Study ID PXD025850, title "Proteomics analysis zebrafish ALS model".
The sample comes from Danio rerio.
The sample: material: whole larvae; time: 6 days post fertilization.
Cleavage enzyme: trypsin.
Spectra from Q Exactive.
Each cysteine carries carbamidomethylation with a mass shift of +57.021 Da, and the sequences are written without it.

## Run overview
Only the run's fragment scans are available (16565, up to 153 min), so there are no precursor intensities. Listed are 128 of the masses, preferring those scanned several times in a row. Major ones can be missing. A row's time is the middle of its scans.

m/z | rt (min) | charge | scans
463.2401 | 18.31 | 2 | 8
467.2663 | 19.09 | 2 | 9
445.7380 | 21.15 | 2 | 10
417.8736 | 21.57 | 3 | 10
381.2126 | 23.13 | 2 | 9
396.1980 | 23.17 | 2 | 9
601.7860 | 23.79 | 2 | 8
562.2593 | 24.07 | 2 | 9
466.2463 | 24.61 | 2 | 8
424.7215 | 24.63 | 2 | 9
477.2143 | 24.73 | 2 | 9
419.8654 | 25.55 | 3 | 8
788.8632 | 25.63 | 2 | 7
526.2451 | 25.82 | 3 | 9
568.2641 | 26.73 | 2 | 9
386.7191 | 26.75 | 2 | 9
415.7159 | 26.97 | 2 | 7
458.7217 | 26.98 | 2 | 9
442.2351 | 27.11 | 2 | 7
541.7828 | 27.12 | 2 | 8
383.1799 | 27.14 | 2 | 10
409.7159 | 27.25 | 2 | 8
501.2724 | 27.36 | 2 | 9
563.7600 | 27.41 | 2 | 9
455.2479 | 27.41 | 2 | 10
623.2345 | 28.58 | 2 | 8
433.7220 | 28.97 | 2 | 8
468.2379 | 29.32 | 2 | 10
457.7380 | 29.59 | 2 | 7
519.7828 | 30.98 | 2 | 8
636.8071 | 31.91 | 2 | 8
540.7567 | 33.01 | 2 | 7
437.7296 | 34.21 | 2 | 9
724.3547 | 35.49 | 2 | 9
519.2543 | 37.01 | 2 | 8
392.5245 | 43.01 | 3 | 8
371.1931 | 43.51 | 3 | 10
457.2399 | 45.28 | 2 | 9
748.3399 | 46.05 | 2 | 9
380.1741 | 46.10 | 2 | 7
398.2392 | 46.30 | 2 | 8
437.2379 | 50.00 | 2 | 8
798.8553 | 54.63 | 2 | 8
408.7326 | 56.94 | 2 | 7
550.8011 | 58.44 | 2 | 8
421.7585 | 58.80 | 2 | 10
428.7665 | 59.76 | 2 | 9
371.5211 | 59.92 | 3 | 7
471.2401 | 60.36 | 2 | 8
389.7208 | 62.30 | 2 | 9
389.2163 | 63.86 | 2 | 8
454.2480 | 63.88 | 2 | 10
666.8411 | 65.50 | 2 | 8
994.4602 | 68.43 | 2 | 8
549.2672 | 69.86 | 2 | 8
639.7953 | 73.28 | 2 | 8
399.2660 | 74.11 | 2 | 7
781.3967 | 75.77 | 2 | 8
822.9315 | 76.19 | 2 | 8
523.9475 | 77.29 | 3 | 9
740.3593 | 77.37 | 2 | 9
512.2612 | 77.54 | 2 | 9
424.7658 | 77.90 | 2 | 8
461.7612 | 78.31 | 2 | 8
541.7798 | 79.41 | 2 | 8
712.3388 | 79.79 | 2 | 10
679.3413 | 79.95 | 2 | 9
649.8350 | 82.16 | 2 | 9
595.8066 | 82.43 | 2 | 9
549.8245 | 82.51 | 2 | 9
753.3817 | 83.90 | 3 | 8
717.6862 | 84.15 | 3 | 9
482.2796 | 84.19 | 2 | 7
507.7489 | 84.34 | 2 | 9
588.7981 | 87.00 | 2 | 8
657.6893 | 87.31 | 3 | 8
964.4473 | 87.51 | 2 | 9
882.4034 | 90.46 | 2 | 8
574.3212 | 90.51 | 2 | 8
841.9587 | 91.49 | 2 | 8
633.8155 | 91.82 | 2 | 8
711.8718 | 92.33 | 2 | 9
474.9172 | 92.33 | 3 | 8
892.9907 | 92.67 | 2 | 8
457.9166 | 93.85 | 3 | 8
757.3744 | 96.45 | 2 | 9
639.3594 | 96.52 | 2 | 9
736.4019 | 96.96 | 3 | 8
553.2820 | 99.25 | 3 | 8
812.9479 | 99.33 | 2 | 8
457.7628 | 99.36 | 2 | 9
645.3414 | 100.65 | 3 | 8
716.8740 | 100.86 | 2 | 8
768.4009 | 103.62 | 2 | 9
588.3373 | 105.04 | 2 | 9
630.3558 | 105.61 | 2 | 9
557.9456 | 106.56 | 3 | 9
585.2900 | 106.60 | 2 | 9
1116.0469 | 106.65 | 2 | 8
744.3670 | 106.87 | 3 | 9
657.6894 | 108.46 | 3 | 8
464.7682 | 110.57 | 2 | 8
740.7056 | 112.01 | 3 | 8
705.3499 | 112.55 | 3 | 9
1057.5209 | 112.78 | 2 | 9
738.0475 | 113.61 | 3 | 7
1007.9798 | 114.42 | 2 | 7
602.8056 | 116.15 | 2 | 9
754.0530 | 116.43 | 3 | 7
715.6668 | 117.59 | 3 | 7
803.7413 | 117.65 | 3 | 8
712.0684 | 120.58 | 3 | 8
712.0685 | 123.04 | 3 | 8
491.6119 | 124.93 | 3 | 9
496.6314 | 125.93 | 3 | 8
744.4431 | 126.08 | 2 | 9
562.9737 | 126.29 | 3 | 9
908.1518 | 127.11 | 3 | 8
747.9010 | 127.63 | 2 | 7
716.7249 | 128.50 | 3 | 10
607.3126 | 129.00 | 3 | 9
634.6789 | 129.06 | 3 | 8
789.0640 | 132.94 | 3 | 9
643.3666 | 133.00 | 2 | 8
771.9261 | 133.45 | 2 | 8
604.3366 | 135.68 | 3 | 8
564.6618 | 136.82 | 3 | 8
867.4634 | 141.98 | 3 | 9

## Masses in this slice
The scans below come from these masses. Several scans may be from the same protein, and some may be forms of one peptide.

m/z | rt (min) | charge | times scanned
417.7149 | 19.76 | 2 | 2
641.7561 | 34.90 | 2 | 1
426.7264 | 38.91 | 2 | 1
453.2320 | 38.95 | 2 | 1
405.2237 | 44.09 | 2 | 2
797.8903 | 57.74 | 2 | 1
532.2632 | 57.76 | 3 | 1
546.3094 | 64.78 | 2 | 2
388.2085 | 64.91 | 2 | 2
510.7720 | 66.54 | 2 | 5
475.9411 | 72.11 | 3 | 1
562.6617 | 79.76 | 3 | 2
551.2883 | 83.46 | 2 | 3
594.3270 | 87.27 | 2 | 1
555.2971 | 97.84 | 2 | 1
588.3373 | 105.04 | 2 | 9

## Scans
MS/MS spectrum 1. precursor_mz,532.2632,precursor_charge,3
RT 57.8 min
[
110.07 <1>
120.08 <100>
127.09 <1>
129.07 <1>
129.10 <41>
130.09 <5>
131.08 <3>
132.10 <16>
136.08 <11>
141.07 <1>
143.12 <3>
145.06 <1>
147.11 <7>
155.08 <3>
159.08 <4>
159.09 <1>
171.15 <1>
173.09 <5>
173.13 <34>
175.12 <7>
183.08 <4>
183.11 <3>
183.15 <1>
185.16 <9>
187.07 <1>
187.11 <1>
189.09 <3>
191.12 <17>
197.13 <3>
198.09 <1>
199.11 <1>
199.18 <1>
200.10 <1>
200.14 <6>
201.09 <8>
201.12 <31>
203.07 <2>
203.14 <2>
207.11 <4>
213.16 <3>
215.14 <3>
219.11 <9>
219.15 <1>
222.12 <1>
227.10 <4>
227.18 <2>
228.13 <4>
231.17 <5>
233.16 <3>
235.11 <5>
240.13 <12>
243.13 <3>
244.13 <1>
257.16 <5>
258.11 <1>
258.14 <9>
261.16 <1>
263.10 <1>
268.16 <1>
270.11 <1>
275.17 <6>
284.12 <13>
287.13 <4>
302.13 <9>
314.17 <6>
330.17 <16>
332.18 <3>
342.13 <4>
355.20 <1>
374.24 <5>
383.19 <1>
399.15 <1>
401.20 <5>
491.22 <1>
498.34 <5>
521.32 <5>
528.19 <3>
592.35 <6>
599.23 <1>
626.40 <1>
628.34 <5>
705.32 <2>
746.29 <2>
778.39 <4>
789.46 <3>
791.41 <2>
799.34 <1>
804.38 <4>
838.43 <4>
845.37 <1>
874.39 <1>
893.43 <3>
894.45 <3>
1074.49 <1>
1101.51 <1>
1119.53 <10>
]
Peak labels: 147.11 (y_1) | 275.17 (y_2) | 374.24 (y_3) | 261.16 (y_4^2) | 592.35 (y_5) | 893.43 (y_8) | 1119.53 (y_10) | 219.11 (b_2) | 874.39 (b_8) | 129.10 (y_1-H2O) | 130.09 (y_1-NH3) | 257.16 (y_2-H2O) | 258.14 (y_2-NH3) | 1101.51 (y_10-H2O) | 191.12 (a_2) | 258.11 (int(GEA)) | 342.13 (int(PED)) | 355.20 (int(EKP)) | 399.15 (int(PEDG)) | 528.19 (int(PEDGE)) | 599.23 (int(PEDGEA)) | 120.08 (imm. F)
Proposed sequence: FAEKPEDGEAFVQK
How sure: confident
From: Hydroxyacyl-coenzyme A dehydrogenase, mitochondrial (hadh, Q6DI22)

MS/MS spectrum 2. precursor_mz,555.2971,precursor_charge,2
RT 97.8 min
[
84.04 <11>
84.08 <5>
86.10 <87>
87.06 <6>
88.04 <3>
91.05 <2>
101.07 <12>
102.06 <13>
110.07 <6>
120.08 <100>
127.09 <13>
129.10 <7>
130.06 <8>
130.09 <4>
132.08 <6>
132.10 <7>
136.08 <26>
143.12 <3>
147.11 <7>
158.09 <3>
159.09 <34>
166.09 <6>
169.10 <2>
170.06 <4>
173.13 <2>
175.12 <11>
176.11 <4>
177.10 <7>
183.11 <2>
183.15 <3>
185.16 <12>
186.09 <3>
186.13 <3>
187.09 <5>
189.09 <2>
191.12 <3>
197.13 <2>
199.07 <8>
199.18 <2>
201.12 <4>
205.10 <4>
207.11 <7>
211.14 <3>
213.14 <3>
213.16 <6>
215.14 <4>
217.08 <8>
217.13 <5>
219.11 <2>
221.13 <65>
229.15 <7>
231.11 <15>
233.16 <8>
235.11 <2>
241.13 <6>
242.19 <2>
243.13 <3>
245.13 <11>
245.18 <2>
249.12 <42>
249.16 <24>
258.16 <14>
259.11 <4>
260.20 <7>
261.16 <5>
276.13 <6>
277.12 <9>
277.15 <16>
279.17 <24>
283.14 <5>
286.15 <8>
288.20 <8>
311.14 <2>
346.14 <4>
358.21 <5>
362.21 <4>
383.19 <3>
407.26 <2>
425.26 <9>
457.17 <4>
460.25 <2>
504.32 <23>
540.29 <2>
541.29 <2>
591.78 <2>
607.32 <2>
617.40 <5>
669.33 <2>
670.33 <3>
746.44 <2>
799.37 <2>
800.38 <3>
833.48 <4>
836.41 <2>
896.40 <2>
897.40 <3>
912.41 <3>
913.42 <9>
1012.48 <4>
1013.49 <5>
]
Peak labels: 147.11 (y_1) | 260.20 (y_2) | 407.26 (y_3) | 504.32 (y_4) | 617.40 (y_5) | 746.44 (y_6) | 833.48 (y_7) | 277.12 (b_2) | 129.10 (y_1-H2O) | 130.09 (y_1-NH3) | 242.19 (y_2-H2O) | 259.11 (b_2-H2O) | 346.14 (b_3-H2O) | 102.06 (a_1) | 249.12 (a_2) | 358.21 (int(IPF)) | 84.04 (imm. E-H2O) | 84.08 (imm. K-NH3) | 86.10 (imm. L/I) | 120.08 (imm. F)
Proposed sequence: EFSEIPFLK
How sure: confident
From: Poly [ADP-ribose] polymerase 1 (parp1, Q5RHR0)

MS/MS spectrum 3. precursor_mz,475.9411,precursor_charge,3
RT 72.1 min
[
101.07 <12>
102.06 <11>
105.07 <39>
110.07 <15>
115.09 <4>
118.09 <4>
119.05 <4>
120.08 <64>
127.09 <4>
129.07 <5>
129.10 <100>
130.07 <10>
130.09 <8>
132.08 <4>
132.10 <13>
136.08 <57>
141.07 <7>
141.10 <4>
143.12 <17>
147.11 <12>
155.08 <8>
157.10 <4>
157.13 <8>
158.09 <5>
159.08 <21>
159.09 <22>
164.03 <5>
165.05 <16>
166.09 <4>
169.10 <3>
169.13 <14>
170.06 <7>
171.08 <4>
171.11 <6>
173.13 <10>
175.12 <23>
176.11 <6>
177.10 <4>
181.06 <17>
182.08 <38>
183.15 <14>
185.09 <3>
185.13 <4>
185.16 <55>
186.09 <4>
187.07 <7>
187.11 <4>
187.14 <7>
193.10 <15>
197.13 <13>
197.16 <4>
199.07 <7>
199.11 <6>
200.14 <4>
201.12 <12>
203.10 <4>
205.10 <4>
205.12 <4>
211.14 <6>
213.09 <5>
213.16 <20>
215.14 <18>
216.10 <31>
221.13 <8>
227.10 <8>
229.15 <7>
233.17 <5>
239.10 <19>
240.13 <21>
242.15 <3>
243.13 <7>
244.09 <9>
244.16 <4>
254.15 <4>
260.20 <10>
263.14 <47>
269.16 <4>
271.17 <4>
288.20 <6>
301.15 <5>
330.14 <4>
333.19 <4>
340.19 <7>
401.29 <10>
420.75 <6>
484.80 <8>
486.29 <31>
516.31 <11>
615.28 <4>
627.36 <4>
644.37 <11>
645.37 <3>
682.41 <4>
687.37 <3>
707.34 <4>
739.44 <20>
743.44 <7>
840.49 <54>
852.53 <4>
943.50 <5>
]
Peak labels: 175.12 (y_1) | 288.20 (y_2) | 401.29 (y_3) | 516.31 (y_4) | 644.37 (y_5) | 743.44 (y_6) | 840.49 (y_7) | 420.75 (y_7^2) | 484.80 (y_8^2) | 216.10 (b_2) | 158.09 (y_1-NH3) | 271.17 (y_2-NH3) | 199.07 (b_2-NH3) | 101.07 (imm. Q) | 102.06 (imm. E)
Proposed sequence: SQLEKPVQDLIR
How sure: confident
From: Poly [ADP-ribose] polymerase 1 (parp1, Q5RHR0)

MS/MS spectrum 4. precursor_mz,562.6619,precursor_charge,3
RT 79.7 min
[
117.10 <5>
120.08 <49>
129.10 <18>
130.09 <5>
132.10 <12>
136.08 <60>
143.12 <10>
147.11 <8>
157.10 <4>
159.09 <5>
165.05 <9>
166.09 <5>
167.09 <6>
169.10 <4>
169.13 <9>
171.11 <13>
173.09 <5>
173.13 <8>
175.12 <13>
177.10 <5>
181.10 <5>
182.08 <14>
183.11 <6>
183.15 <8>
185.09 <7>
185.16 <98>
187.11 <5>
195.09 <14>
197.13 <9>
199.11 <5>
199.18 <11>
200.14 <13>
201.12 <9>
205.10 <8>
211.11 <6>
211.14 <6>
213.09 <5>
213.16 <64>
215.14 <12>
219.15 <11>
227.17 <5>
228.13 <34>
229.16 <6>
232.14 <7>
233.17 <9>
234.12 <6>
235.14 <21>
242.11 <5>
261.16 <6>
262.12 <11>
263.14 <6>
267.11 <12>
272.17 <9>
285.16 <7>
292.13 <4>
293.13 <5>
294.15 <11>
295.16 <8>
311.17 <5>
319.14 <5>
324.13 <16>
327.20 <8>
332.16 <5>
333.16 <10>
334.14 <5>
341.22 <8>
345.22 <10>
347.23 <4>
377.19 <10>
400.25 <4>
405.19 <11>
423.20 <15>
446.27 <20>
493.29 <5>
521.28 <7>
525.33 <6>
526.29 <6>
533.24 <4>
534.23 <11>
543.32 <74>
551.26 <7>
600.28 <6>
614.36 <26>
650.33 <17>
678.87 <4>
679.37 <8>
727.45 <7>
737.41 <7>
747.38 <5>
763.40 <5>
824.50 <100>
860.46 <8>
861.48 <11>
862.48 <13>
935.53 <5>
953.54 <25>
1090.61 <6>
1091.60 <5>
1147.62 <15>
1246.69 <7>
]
Peak labels: 175.12 (y_1) | 232.14 (y_2) | 345.22 (y_3) | 446.27 (y_4) | 543.32 (y_5) | 272.17 (y_5^2) | 614.36 (y_6) | 727.45 (y_7) | 824.50 (y_8) | 953.54 (y_9) | 1090.61 (y_10) | 1147.62 (y_11) | 1246.69 (y_12) | 737.41 (y_14^2) | 213.16 (b_2) | 862.48 (b_8) | 935.53 (y_9-H2O) | 678.87 (y_13-H2O^2) | 185.16 (a_2) | 129.10 (int(VG-CO)) | 143.12 (int(LG-CO)) | 157.10 (int(VG)) | 167.09 (int(GH-CO)) | 169.10 (int(AP)) | 171.11 (int(LG)) | 181.10 (int(PT-H2O)) | 183.15 (int(PL-CO)) | 195.09 (int(GH)) | 197.13 (int(TL-H2O)) | 199.11 (int(PT)) | 200.14 (int(VQ-CO)) | 211.14 (int(PL)) | 215.14 (int(TL)) | 228.13 (int(VQ)) | 267.11 (int(HE)) | 285.16 (int(QVG)) | 294.15 (int(VGH)) | 324.13 (int(GHE)) | 327.20 (int(VQV)) | 341.22 (int(LVQ)) | 423.20 (int(VGHE))
Proposed sequence: VLVQVGHEPLAPTLGR
How sure: confident
From: Mitochondrial carrier homolog 2 (mtch2, Q9PUL9)

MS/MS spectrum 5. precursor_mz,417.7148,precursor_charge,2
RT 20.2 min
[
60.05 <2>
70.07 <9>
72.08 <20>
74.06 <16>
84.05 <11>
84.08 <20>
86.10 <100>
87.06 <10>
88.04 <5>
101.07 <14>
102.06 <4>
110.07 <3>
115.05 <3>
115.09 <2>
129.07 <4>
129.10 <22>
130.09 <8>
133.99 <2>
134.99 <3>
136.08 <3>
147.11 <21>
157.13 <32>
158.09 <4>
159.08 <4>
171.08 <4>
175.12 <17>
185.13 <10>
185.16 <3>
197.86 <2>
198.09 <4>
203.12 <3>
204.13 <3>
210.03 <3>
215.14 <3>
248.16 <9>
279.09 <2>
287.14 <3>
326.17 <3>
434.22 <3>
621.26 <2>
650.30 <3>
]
Peak labels: 147.11 (y_1) | 248.16 (y_2) | 434.22 (y_4) | 650.30 (y_6) | 185.13 (b_2) | 129.10 (y_1-H2O) | 130.09 (y_1-NH3) | 157.13 (a_2) | 215.14 (int(LT)) | 74.06 (imm. T) | 84.05 (imm. E-H2O) | 84.08 (imm. K-NH3) | 86.10 (imm. L/I) | 88.04 (imm. D) | 102.06 (imm. E)
Proposed sequence: ALTDGETK
How sure: tentative
From: Parvalbumin (pvalb4, Q6IMW7), if the peptide is right

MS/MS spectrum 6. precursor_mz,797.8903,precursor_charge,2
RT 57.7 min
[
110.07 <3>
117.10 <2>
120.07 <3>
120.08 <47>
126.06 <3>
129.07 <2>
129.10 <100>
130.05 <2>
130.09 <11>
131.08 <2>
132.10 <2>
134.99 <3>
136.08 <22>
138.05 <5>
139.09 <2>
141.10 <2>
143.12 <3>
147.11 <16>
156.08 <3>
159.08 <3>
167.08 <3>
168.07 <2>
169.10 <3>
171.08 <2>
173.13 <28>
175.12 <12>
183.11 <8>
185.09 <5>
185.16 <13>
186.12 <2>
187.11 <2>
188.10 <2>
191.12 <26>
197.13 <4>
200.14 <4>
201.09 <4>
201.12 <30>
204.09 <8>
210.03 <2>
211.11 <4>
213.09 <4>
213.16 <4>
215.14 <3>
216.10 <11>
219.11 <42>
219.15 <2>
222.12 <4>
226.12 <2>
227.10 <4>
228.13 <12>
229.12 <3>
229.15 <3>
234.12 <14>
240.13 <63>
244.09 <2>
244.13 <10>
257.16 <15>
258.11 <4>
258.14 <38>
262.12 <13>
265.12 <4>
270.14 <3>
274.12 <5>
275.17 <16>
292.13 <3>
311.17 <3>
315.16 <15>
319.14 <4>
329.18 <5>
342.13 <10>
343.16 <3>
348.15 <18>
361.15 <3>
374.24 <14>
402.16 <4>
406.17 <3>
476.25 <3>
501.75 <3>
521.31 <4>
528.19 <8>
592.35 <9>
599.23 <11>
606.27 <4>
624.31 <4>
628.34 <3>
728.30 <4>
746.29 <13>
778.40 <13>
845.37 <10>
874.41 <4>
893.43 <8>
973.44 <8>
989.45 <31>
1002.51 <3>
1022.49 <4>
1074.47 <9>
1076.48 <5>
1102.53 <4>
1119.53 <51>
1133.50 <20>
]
Same neutral mass as scan 1, at another charge and at about the same time. Shared peaks include that scan's b_2, y_1, y_2, y_3, y_5, y_8 and y_10.
Peak labels: 147.11 (y_1) | 275.17 (y_2) | 374.24 (y_3) | 521.31 (y_4) | 592.35 (y_5) | 778.40 (y_7) | 893.43 (y_8) | 1022.49 (y_9) | 1119.53 (y_10) | 624.31 (y_11^2) | 219.11 (b_2) | 348.15 (b_3) | 476.25 (b_4) | 1074.47 (b_10) | 129.10 (y_1-H2O) | 130.09 (y_1-NH3) | 257.16 (y_2-H2O) | 258.14 (y_2-NH3) | 191.12 (a_2) | 258.11 (int(GEA)) | 311.17 (int(AEK-H2O)) | 329.18 (int(AEK)) | 342.13 (int(PED)) | 599.23 (int(PEDGEA)) | 120.08 (imm. F)
Proposed sequence: FAEKPEDGEAFVQK
How sure: confident
From: Hydroxyacyl-coenzyme A dehydrogenase, mitochondrial (hadh, Q6DI22)

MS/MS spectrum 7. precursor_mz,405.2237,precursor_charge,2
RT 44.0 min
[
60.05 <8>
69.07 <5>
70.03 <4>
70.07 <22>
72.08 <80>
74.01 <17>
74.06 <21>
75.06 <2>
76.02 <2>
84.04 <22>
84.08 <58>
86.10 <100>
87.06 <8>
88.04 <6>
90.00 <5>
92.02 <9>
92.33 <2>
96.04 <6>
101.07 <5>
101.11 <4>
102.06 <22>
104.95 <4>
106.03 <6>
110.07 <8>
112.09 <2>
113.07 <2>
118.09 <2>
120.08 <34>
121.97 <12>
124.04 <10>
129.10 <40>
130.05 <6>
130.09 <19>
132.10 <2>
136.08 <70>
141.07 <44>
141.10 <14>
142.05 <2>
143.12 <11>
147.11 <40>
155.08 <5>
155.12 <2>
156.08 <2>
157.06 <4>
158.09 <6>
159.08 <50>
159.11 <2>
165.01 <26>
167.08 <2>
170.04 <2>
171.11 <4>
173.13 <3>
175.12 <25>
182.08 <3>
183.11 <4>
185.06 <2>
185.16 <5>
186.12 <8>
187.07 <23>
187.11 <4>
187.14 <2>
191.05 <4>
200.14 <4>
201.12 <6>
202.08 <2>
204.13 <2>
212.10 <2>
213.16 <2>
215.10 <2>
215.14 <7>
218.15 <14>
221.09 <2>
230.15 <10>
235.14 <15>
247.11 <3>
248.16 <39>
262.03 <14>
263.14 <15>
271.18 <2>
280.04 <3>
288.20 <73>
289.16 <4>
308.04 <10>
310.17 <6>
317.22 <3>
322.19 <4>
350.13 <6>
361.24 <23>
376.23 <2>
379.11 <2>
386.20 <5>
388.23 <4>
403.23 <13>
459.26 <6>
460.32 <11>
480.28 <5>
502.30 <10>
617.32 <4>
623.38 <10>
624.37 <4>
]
Peak labels: 147.11 (y_1) | 248.16 (y_2) | 361.24 (y_3) | 460.32 (y_4) | 623.38 (y_5) | 187.07 (b_2) | 350.13 (b_3) | 129.10 (y_1-H2O) | 130.09 (y_1-NH3) | 230.15 (y_2-H2O) | 159.08 (a_2) | 376.23 (int(YVI)) | 72.08 (imm. V) | 74.06 (imm. T) | 84.04 (imm. E-H2O) | 84.08 (imm. K-NH3) | 86.10 (imm. L/I) | 101.11 (imm. K) | 102.06 (imm. E) | 136.08 (imm. Y)
Proposed sequence: GEYVITK
How sure: fairly confident
From: NADH dehydrogenase [ubiquinone] iron-sulfur protein 7, mitochondrial (ndufs7, F1QHE9)

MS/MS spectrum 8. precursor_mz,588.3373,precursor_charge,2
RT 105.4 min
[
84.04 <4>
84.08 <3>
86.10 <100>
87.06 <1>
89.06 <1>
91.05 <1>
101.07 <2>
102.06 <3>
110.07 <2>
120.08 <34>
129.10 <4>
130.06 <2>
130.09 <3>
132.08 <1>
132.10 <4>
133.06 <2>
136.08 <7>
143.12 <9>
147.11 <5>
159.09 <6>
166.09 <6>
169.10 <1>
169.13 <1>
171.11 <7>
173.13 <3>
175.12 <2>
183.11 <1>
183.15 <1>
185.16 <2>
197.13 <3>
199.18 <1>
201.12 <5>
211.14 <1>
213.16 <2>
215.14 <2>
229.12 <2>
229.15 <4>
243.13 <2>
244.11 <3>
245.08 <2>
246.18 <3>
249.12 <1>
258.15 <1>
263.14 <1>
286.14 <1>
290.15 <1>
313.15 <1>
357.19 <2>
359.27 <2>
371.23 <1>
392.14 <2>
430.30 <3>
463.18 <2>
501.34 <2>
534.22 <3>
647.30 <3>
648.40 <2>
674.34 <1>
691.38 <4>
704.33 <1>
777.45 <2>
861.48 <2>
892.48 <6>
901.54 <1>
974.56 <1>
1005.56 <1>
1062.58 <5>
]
Peak labels: 147.11 (y_1) | 246.18 (y_2) | 359.27 (y_3) | 430.30 (y_4) | 501.34 (y_5) | 648.40 (y_6) | 777.45 (y_7) | 892.48 (y_8) | 1005.56 (y_9) | 1062.58 (y_10) | 171.11 (b_2) | 129.10 (y_1-H2O) | 130.09 (y_1-NH3) | 229.15 (y_2-NH3) | 143.12 (a_2) | 185.16 (int(LV-CO)) | 201.12 (int(ID-CO)) | 213.16 (int(LV)) | 229.12 (int(ID)) | 245.08 (int(DE)) | 286.14 (int(GID)) | 290.15 (int(FAA)) | 392.14 (int(DEF)) | 463.18 (int(DEFA)) | 84.04 (imm. E-H2O) | 84.08 (imm. K-NH3) | 86.10 (imm. L/I) | 102.06 (imm. E) | 120.08 (imm. F)
Proposed sequence: IGIDEFAALVK
How sure: confident
From: Parvalbumin (pvalb4, Q6IMW7)

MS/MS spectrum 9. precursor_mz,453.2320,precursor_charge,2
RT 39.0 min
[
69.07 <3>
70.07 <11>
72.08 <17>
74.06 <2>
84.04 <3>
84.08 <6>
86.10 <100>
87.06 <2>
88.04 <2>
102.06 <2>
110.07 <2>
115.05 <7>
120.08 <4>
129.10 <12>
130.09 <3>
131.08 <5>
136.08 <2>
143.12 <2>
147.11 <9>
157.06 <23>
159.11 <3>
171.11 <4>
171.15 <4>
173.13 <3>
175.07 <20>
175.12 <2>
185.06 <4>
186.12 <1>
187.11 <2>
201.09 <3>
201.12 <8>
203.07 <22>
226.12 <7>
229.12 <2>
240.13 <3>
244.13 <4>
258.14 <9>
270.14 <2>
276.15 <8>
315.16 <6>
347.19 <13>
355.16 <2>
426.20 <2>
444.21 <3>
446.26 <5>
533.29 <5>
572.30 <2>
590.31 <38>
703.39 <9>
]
Peak labels: 147.11 (y_1) | 276.15 (y_2) | 590.31 (y_5) | 187.11 (b_2) | 129.10 (y_1-H2O) | 130.09 (y_1-NH3) | 258.14 (y_2-H2O) | 315.16 (y_3-H2O) | 572.30 (y_5-H2O) | 159.11 (a_2) | 444.21 (int(EEKG)) | 72.08 (imm. V) | 84.04 (imm. E-H2O) | 84.08 (imm. K-NH3) | 102.06 (imm. E)
Proposed sequence: SVEEKGEK
How sure: tentative
Close rivals: GLDSLSGEK (doubtful)
More than one peptide fits the precursor and some of the fragments.
From: Kinesin family member 11 (kif11, F1QK82), if the peptide is right

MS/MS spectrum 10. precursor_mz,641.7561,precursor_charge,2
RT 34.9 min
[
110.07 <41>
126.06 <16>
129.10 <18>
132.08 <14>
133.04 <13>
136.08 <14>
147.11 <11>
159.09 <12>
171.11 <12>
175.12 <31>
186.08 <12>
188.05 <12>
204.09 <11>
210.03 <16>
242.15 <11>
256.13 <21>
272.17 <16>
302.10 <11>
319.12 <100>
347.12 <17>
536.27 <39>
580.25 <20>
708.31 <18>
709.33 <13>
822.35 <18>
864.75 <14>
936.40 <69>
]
Peak labels: 175.12 (y_1) | 580.25 (y_5) | 708.31 (y_6) | 822.35 (y_7) | 936.40 (y_8) | 347.12 (b_2) | 133.04 (a_1) | 319.12 (a_2) | 159.09 (imm. W)
Proposed sequence: CWNNQGCSTR
How sure: confident
From: Uncharacterized protein isoform X1 (si:dkey-241l7.5, A0AB32TAH2)

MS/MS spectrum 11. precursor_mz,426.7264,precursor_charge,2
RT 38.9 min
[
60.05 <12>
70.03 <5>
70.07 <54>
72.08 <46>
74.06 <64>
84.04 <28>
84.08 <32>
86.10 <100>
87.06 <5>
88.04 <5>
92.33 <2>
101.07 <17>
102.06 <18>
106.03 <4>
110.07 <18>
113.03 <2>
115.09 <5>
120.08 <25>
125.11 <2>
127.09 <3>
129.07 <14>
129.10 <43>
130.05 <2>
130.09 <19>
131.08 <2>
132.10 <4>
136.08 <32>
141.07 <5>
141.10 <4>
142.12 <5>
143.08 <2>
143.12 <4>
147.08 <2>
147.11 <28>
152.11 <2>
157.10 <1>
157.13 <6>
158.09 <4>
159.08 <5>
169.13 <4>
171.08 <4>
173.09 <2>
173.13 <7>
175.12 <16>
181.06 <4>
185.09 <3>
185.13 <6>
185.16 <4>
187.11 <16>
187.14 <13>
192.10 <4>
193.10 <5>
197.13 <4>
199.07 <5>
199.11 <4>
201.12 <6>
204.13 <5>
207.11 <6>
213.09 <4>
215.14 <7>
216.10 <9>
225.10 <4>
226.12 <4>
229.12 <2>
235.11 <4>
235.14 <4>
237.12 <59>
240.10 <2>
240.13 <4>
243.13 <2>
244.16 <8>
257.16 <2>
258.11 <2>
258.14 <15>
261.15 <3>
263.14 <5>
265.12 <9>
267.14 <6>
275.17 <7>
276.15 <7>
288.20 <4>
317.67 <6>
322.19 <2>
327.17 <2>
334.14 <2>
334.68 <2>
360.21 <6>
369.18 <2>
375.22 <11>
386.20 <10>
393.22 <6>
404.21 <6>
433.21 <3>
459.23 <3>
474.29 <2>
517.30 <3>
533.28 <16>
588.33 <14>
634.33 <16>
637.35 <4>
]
Peak labels: 147.11 (y_1) | 275.17 (y_2) | 404.21 (y_3) | 517.30 (y_4) | 588.33 (y_5) | 265.12 (b_2) | 129.10 (y_1-H2O) | 130.09 (y_1-NH3) | 257.16 (y_2-H2O) | 258.14 (y_2-NH3) | 386.20 (y_3-H2O) | 74.06 (a_1) | 237.12 (a_2) | 84.04 (imm. E-H2O) | 84.08 (imm. K-NH3) | 86.10 (imm. L/I) | 101.07 (imm. Q) | 102.06 (imm. E) | 136.08 (imm. Y)
Proposed sequence: TYAIEQK
How sure: confident
From: Mitochondrial carrier homolog 2 (mtch2, Q9PUL9)

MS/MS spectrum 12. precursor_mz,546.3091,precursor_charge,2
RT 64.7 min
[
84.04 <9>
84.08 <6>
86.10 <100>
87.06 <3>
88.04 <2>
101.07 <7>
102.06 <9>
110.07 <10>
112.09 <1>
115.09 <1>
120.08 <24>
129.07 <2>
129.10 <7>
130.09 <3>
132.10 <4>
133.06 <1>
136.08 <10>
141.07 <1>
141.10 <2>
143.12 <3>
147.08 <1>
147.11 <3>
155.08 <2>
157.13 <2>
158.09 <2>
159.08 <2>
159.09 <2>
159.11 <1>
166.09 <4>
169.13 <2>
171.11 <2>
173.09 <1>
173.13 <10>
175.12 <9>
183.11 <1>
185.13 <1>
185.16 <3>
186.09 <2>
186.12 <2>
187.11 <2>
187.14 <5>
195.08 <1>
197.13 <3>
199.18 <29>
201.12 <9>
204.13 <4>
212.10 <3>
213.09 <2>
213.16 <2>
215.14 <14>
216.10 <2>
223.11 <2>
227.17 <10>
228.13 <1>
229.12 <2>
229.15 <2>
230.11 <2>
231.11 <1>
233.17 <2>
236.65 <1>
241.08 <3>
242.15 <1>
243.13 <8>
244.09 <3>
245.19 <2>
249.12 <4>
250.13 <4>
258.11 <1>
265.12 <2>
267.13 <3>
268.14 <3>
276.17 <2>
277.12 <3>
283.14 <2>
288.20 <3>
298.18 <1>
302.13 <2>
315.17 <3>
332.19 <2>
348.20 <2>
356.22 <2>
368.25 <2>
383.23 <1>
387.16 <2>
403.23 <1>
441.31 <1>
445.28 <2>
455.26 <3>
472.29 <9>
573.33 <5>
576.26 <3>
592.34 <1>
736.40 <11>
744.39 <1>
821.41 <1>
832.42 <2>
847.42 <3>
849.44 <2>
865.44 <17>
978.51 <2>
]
Peak labels: 175.12 (y_1) | 276.17 (y_2) | 472.29 (y_4) | 236.65 (y_4^2) | 573.33 (y_5) | 736.40 (y_6) | 865.44 (y_7) | 227.17 (b_2) | 356.22 (b_3) | 158.09 (y_1-NH3) | 455.26 (y_4-NH3) | 228.13 (y_4-NH3^2) | 847.42 (y_7-H2O) | 199.18 (a_2) | 169.13 (int(PV-CO)) | 173.13 (int(VT-CO)) | 183.11 (int(VT-H2O)) | 197.13 (int(PV)) | 201.12 (int(VT)) | 215.14 (int(LE-CO)) | 243.13 (int(LE)) | 265.12 (int(YT)) | 298.18 (int(TPV)) | 84.04 (imm. E-H2O) | 86.10 (imm. L/I) | 102.06 (imm. E) | 112.09 (imm. R-NH3) | 136.08 (imm. Y)
Proposed sequence: LLEYTPVTR
How sure: confident
From: Glycogen synthase kinase 3 alpha a isoform X1 (gsk3aa, A0AC58HYG5)

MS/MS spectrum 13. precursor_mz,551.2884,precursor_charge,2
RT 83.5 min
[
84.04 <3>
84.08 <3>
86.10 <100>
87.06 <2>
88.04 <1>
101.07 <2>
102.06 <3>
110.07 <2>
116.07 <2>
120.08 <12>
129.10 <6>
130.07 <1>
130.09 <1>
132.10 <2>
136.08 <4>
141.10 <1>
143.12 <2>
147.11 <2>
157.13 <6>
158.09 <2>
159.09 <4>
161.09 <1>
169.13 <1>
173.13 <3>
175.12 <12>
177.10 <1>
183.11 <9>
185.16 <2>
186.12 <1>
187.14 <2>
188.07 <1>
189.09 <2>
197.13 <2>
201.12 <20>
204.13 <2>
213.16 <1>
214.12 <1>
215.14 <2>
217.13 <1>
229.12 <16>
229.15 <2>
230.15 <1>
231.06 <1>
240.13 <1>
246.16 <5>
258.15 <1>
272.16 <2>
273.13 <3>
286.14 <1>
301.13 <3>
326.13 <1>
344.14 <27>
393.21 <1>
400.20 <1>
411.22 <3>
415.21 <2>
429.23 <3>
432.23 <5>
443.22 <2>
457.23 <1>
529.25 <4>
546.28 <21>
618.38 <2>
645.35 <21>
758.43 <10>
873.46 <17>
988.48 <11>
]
Peak labels: 175.12 (y_1) | 246.16 (y_2) | 432.23 (y_3) | 546.28 (y_4) | 645.35 (y_5) | 758.43 (y_6) | 873.46 (y_7) | 988.48 (y_8) | 229.12 (b_2) | 344.14 (b_3) | 457.23 (b_4) | 158.09 (y_1-NH3) | 415.21 (y_3-NH3) | 529.25 (y_4-NH3) | 326.13 (b_3-H2O) | 201.12 (a_2) | 429.23 (a_4) | 185.16 (int(LV-CO)) | 186.12 (int(VN-CO)) | 213.16 (int(LV)) | 214.12 (int(VN)) | 231.06 (int(DD)) | 273.13 (int(NW-CO)) | 301.13 (int(NW)) | 400.20 (int(VNW)) | 443.22 (int(DDLV)) | 86.10 (imm. L/I) | 87.06 (imm. N) | 88.04 (imm. D) | 159.09 (imm. W)
Proposed sequence: LDDLVNWAR
How sure: confident
From: NADH dehydrogenase [ubiquinone] iron-sulfur protein 7, mitochondrial (ndufs7, F1QHE9)

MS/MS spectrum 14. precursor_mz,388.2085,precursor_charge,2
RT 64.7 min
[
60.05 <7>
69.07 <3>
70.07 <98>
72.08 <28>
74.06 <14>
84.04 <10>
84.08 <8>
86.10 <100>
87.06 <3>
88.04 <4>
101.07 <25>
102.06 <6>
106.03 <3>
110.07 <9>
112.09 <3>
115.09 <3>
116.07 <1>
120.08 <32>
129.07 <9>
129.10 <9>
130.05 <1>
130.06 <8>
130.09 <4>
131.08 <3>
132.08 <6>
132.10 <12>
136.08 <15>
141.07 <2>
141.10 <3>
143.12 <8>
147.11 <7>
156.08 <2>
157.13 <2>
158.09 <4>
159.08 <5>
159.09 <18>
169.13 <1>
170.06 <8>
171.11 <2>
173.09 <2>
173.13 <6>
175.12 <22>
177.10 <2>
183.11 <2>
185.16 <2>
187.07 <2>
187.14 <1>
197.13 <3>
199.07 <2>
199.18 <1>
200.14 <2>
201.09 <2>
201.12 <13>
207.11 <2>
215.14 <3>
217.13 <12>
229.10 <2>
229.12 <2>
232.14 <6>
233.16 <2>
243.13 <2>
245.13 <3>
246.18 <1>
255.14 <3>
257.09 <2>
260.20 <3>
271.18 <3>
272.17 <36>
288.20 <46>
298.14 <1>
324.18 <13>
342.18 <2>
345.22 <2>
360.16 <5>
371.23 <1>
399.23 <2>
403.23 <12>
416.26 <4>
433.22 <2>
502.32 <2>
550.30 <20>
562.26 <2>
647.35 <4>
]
Peak labels: 175.12 (y_1) | 288.20 (y_2) | 403.23 (y_3) | 550.30 (y_4) | 647.35 (y_5) | 324.18 (y_5^2) | 129.07 (b_2) | 158.09 (y_1-NH3) | 271.18 (y_2-NH3) | 101.07 (a_2) | 201.12 (int(DL-CO)) | 217.13 (int(PF-CO)) | 229.12 (int(DL)) | 245.13 (int(PF)) | 360.16 (int(PFD)) | 70.07 (imm. P) | 86.10 (imm. L/I) | 88.04 (imm. D) | 112.09 (imm. R-NH3) | 120.08 (imm. F)
Proposed sequence: GAPFDLR
How sure: fairly confident
From: Opsin-1, short-wave-sensitive 2 (opn1sw2, Q9W6A8)

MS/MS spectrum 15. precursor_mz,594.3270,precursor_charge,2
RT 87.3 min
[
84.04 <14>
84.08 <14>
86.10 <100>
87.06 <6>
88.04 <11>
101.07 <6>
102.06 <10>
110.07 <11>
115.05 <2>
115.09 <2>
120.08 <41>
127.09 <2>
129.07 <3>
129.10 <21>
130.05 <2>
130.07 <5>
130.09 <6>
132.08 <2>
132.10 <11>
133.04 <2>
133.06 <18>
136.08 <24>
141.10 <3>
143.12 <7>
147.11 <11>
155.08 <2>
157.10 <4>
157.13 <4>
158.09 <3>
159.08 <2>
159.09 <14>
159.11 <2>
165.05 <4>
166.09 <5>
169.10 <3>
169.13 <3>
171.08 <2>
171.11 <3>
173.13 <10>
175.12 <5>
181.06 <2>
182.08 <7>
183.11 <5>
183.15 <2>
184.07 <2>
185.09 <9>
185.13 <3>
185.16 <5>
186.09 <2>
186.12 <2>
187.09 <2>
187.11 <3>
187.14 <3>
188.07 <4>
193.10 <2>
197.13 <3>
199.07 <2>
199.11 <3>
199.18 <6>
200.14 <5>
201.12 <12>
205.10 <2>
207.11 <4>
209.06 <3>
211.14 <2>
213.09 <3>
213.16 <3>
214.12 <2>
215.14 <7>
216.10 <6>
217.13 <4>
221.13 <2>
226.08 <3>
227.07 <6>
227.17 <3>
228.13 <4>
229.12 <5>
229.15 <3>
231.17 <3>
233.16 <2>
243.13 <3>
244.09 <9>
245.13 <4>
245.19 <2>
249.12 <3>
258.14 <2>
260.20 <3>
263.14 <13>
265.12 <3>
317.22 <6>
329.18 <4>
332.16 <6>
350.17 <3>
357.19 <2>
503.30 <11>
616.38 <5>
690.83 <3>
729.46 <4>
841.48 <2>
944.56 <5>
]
Peak labels: 147.11 (y_1) | 260.20 (y_2) | 317.22 (y_3) | 503.30 (y_4) | 616.38 (y_5) | 729.46 (y_6) | 944.56 (y_8) | 244.09 (b_2) | 129.10 (y_1-H2O) | 130.09 (y_1-NH3) | 226.08 (b_2-H2O) | 227.07 (b_2-NH3) | 88.04 (a_1) | 216.10 (a_2) | 329.18 (int(SQL)) | 84.04 (imm. Q-NH3) | 84.08 (imm. K-NH3) | 86.10 (imm. L/I) | 101.07 (imm. Q) | 159.09 (imm. W)
Proposed sequence: DQSQLIWGIK
How sure: confident
From: Poly [ADP-ribose] polymerase 1 (parp1, Q5RHR0)

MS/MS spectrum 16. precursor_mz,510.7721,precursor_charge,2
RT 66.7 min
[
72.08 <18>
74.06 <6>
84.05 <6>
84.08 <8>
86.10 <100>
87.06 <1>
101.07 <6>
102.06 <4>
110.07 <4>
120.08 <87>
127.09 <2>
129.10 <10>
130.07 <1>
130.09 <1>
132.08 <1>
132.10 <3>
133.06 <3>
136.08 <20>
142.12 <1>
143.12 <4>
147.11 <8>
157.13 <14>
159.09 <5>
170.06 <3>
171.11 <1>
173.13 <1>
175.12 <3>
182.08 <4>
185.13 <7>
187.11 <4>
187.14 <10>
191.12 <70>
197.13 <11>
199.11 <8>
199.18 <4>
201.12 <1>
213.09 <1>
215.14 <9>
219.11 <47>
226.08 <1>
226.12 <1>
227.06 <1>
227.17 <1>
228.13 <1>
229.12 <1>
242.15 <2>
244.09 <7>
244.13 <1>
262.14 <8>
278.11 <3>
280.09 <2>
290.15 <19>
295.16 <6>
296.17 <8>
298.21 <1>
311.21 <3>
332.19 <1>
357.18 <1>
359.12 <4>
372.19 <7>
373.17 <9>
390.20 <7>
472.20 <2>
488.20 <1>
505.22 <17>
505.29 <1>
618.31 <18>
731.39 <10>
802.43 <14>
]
Peak labels: 147.11 (y_1) | 262.14 (y_2) | 390.20 (y_3) | 505.22 (y_4) | 618.31 (y_5) | 731.39 (y_6) | 802.43 (y_7) | 219.11 (b_2) | 290.15 (b_3) | 129.10 (y_1-H2O) | 130.09 (y_1-NH3) | 244.13 (y_2-H2O) | 372.19 (y_3-H2O) | 373.17 (y_3-NH3) | 488.20 (y_4-NH3) | 191.12 (a_2) | 157.13 (int(AI-CO)) | 185.13 (int(AI)) | 199.18 (int(II-CO)) | 201.12 (int(ID-CO)) | 227.17 (int(II)) | 229.12 (int(ID)) | 244.09 (int(DQ)) | 298.21 (int(AII)) | 332.19 (int(FAI)) | 357.18 (int(IDQ)) | 359.12 (int(DQD)) | 472.20 (int(IDQD)) | 84.05 (imm. Q-NH3) | 84.08 (imm. K-NH3) | 86.10 (imm. L/I) | 101.07 (imm. Q) | 120.08 (imm. F)
Proposed sequence: AFAIIDQDK
How sure: confident
From: Parvalbumin (pvalb4, Q6IMW7)

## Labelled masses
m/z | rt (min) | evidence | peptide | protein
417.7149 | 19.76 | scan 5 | ALTDGETK (uncertain) | pvalb4, if the peptide is right
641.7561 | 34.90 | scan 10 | CWNNQGCSTR | si:dkey-241l7.5
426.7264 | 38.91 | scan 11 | TYAIEQK | mtch2
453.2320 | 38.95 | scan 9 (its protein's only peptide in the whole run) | SVEEKGEK (uncertain) | kif11, if the peptide is right (rests on one peptide)
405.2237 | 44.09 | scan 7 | GEYVITK | ndufs7
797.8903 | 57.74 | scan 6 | FAEKPEDGEAFVQK | hadh
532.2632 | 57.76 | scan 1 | FAEKPEDGEAFVQK | hadh
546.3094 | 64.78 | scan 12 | LLEYTPVTR | gsk3aa
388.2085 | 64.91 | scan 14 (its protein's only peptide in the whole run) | GAPFDLR | opn1sw2 (rests on one peptide)
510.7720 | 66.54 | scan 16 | AFAIIDQDK | pvalb4
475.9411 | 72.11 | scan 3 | SQLEKPVQDLIR | parp1
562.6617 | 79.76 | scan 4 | VLVQVGHEPLAPTLGR | mtch2
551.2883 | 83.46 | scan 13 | LDDLVNWAR | ndufs7
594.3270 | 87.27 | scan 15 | DQSQLIWGIK | parp1
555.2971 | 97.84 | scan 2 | EFSEIPFLK | parp1
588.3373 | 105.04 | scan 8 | IGIDEFAALVK | pvalb4

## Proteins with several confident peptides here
- Scans 2, 3 and 15: 3 peptides of Poly [ADP-ribose] polymerase 1 (parp1, Q5RHR0). These scans cover residues 234-243, 332-340 and 662-673 of its 1013 residues.
- Scans 4 and 11: 2 peptides of Mitochondrial carrier homolog 2 (mtch2, Q9PUL9). These scans cover residues 26-41 and 291-297 of its 300 residues.
- Scans 7 and 13: 2 peptides of NADH dehydrogenase [ubiquinone] iron-sulfur protein 7, mitochondrial (ndufs7, F1QHE9). These scans cover residues 64-79 of its 217 residues.
- Scans 8 and 16: 2 peptides of Parvalbumin (pvalb4, Q6IMW7). These scans cover residues 47-55 and 98-108 of its 109 residues. Scan 5 may belong here too.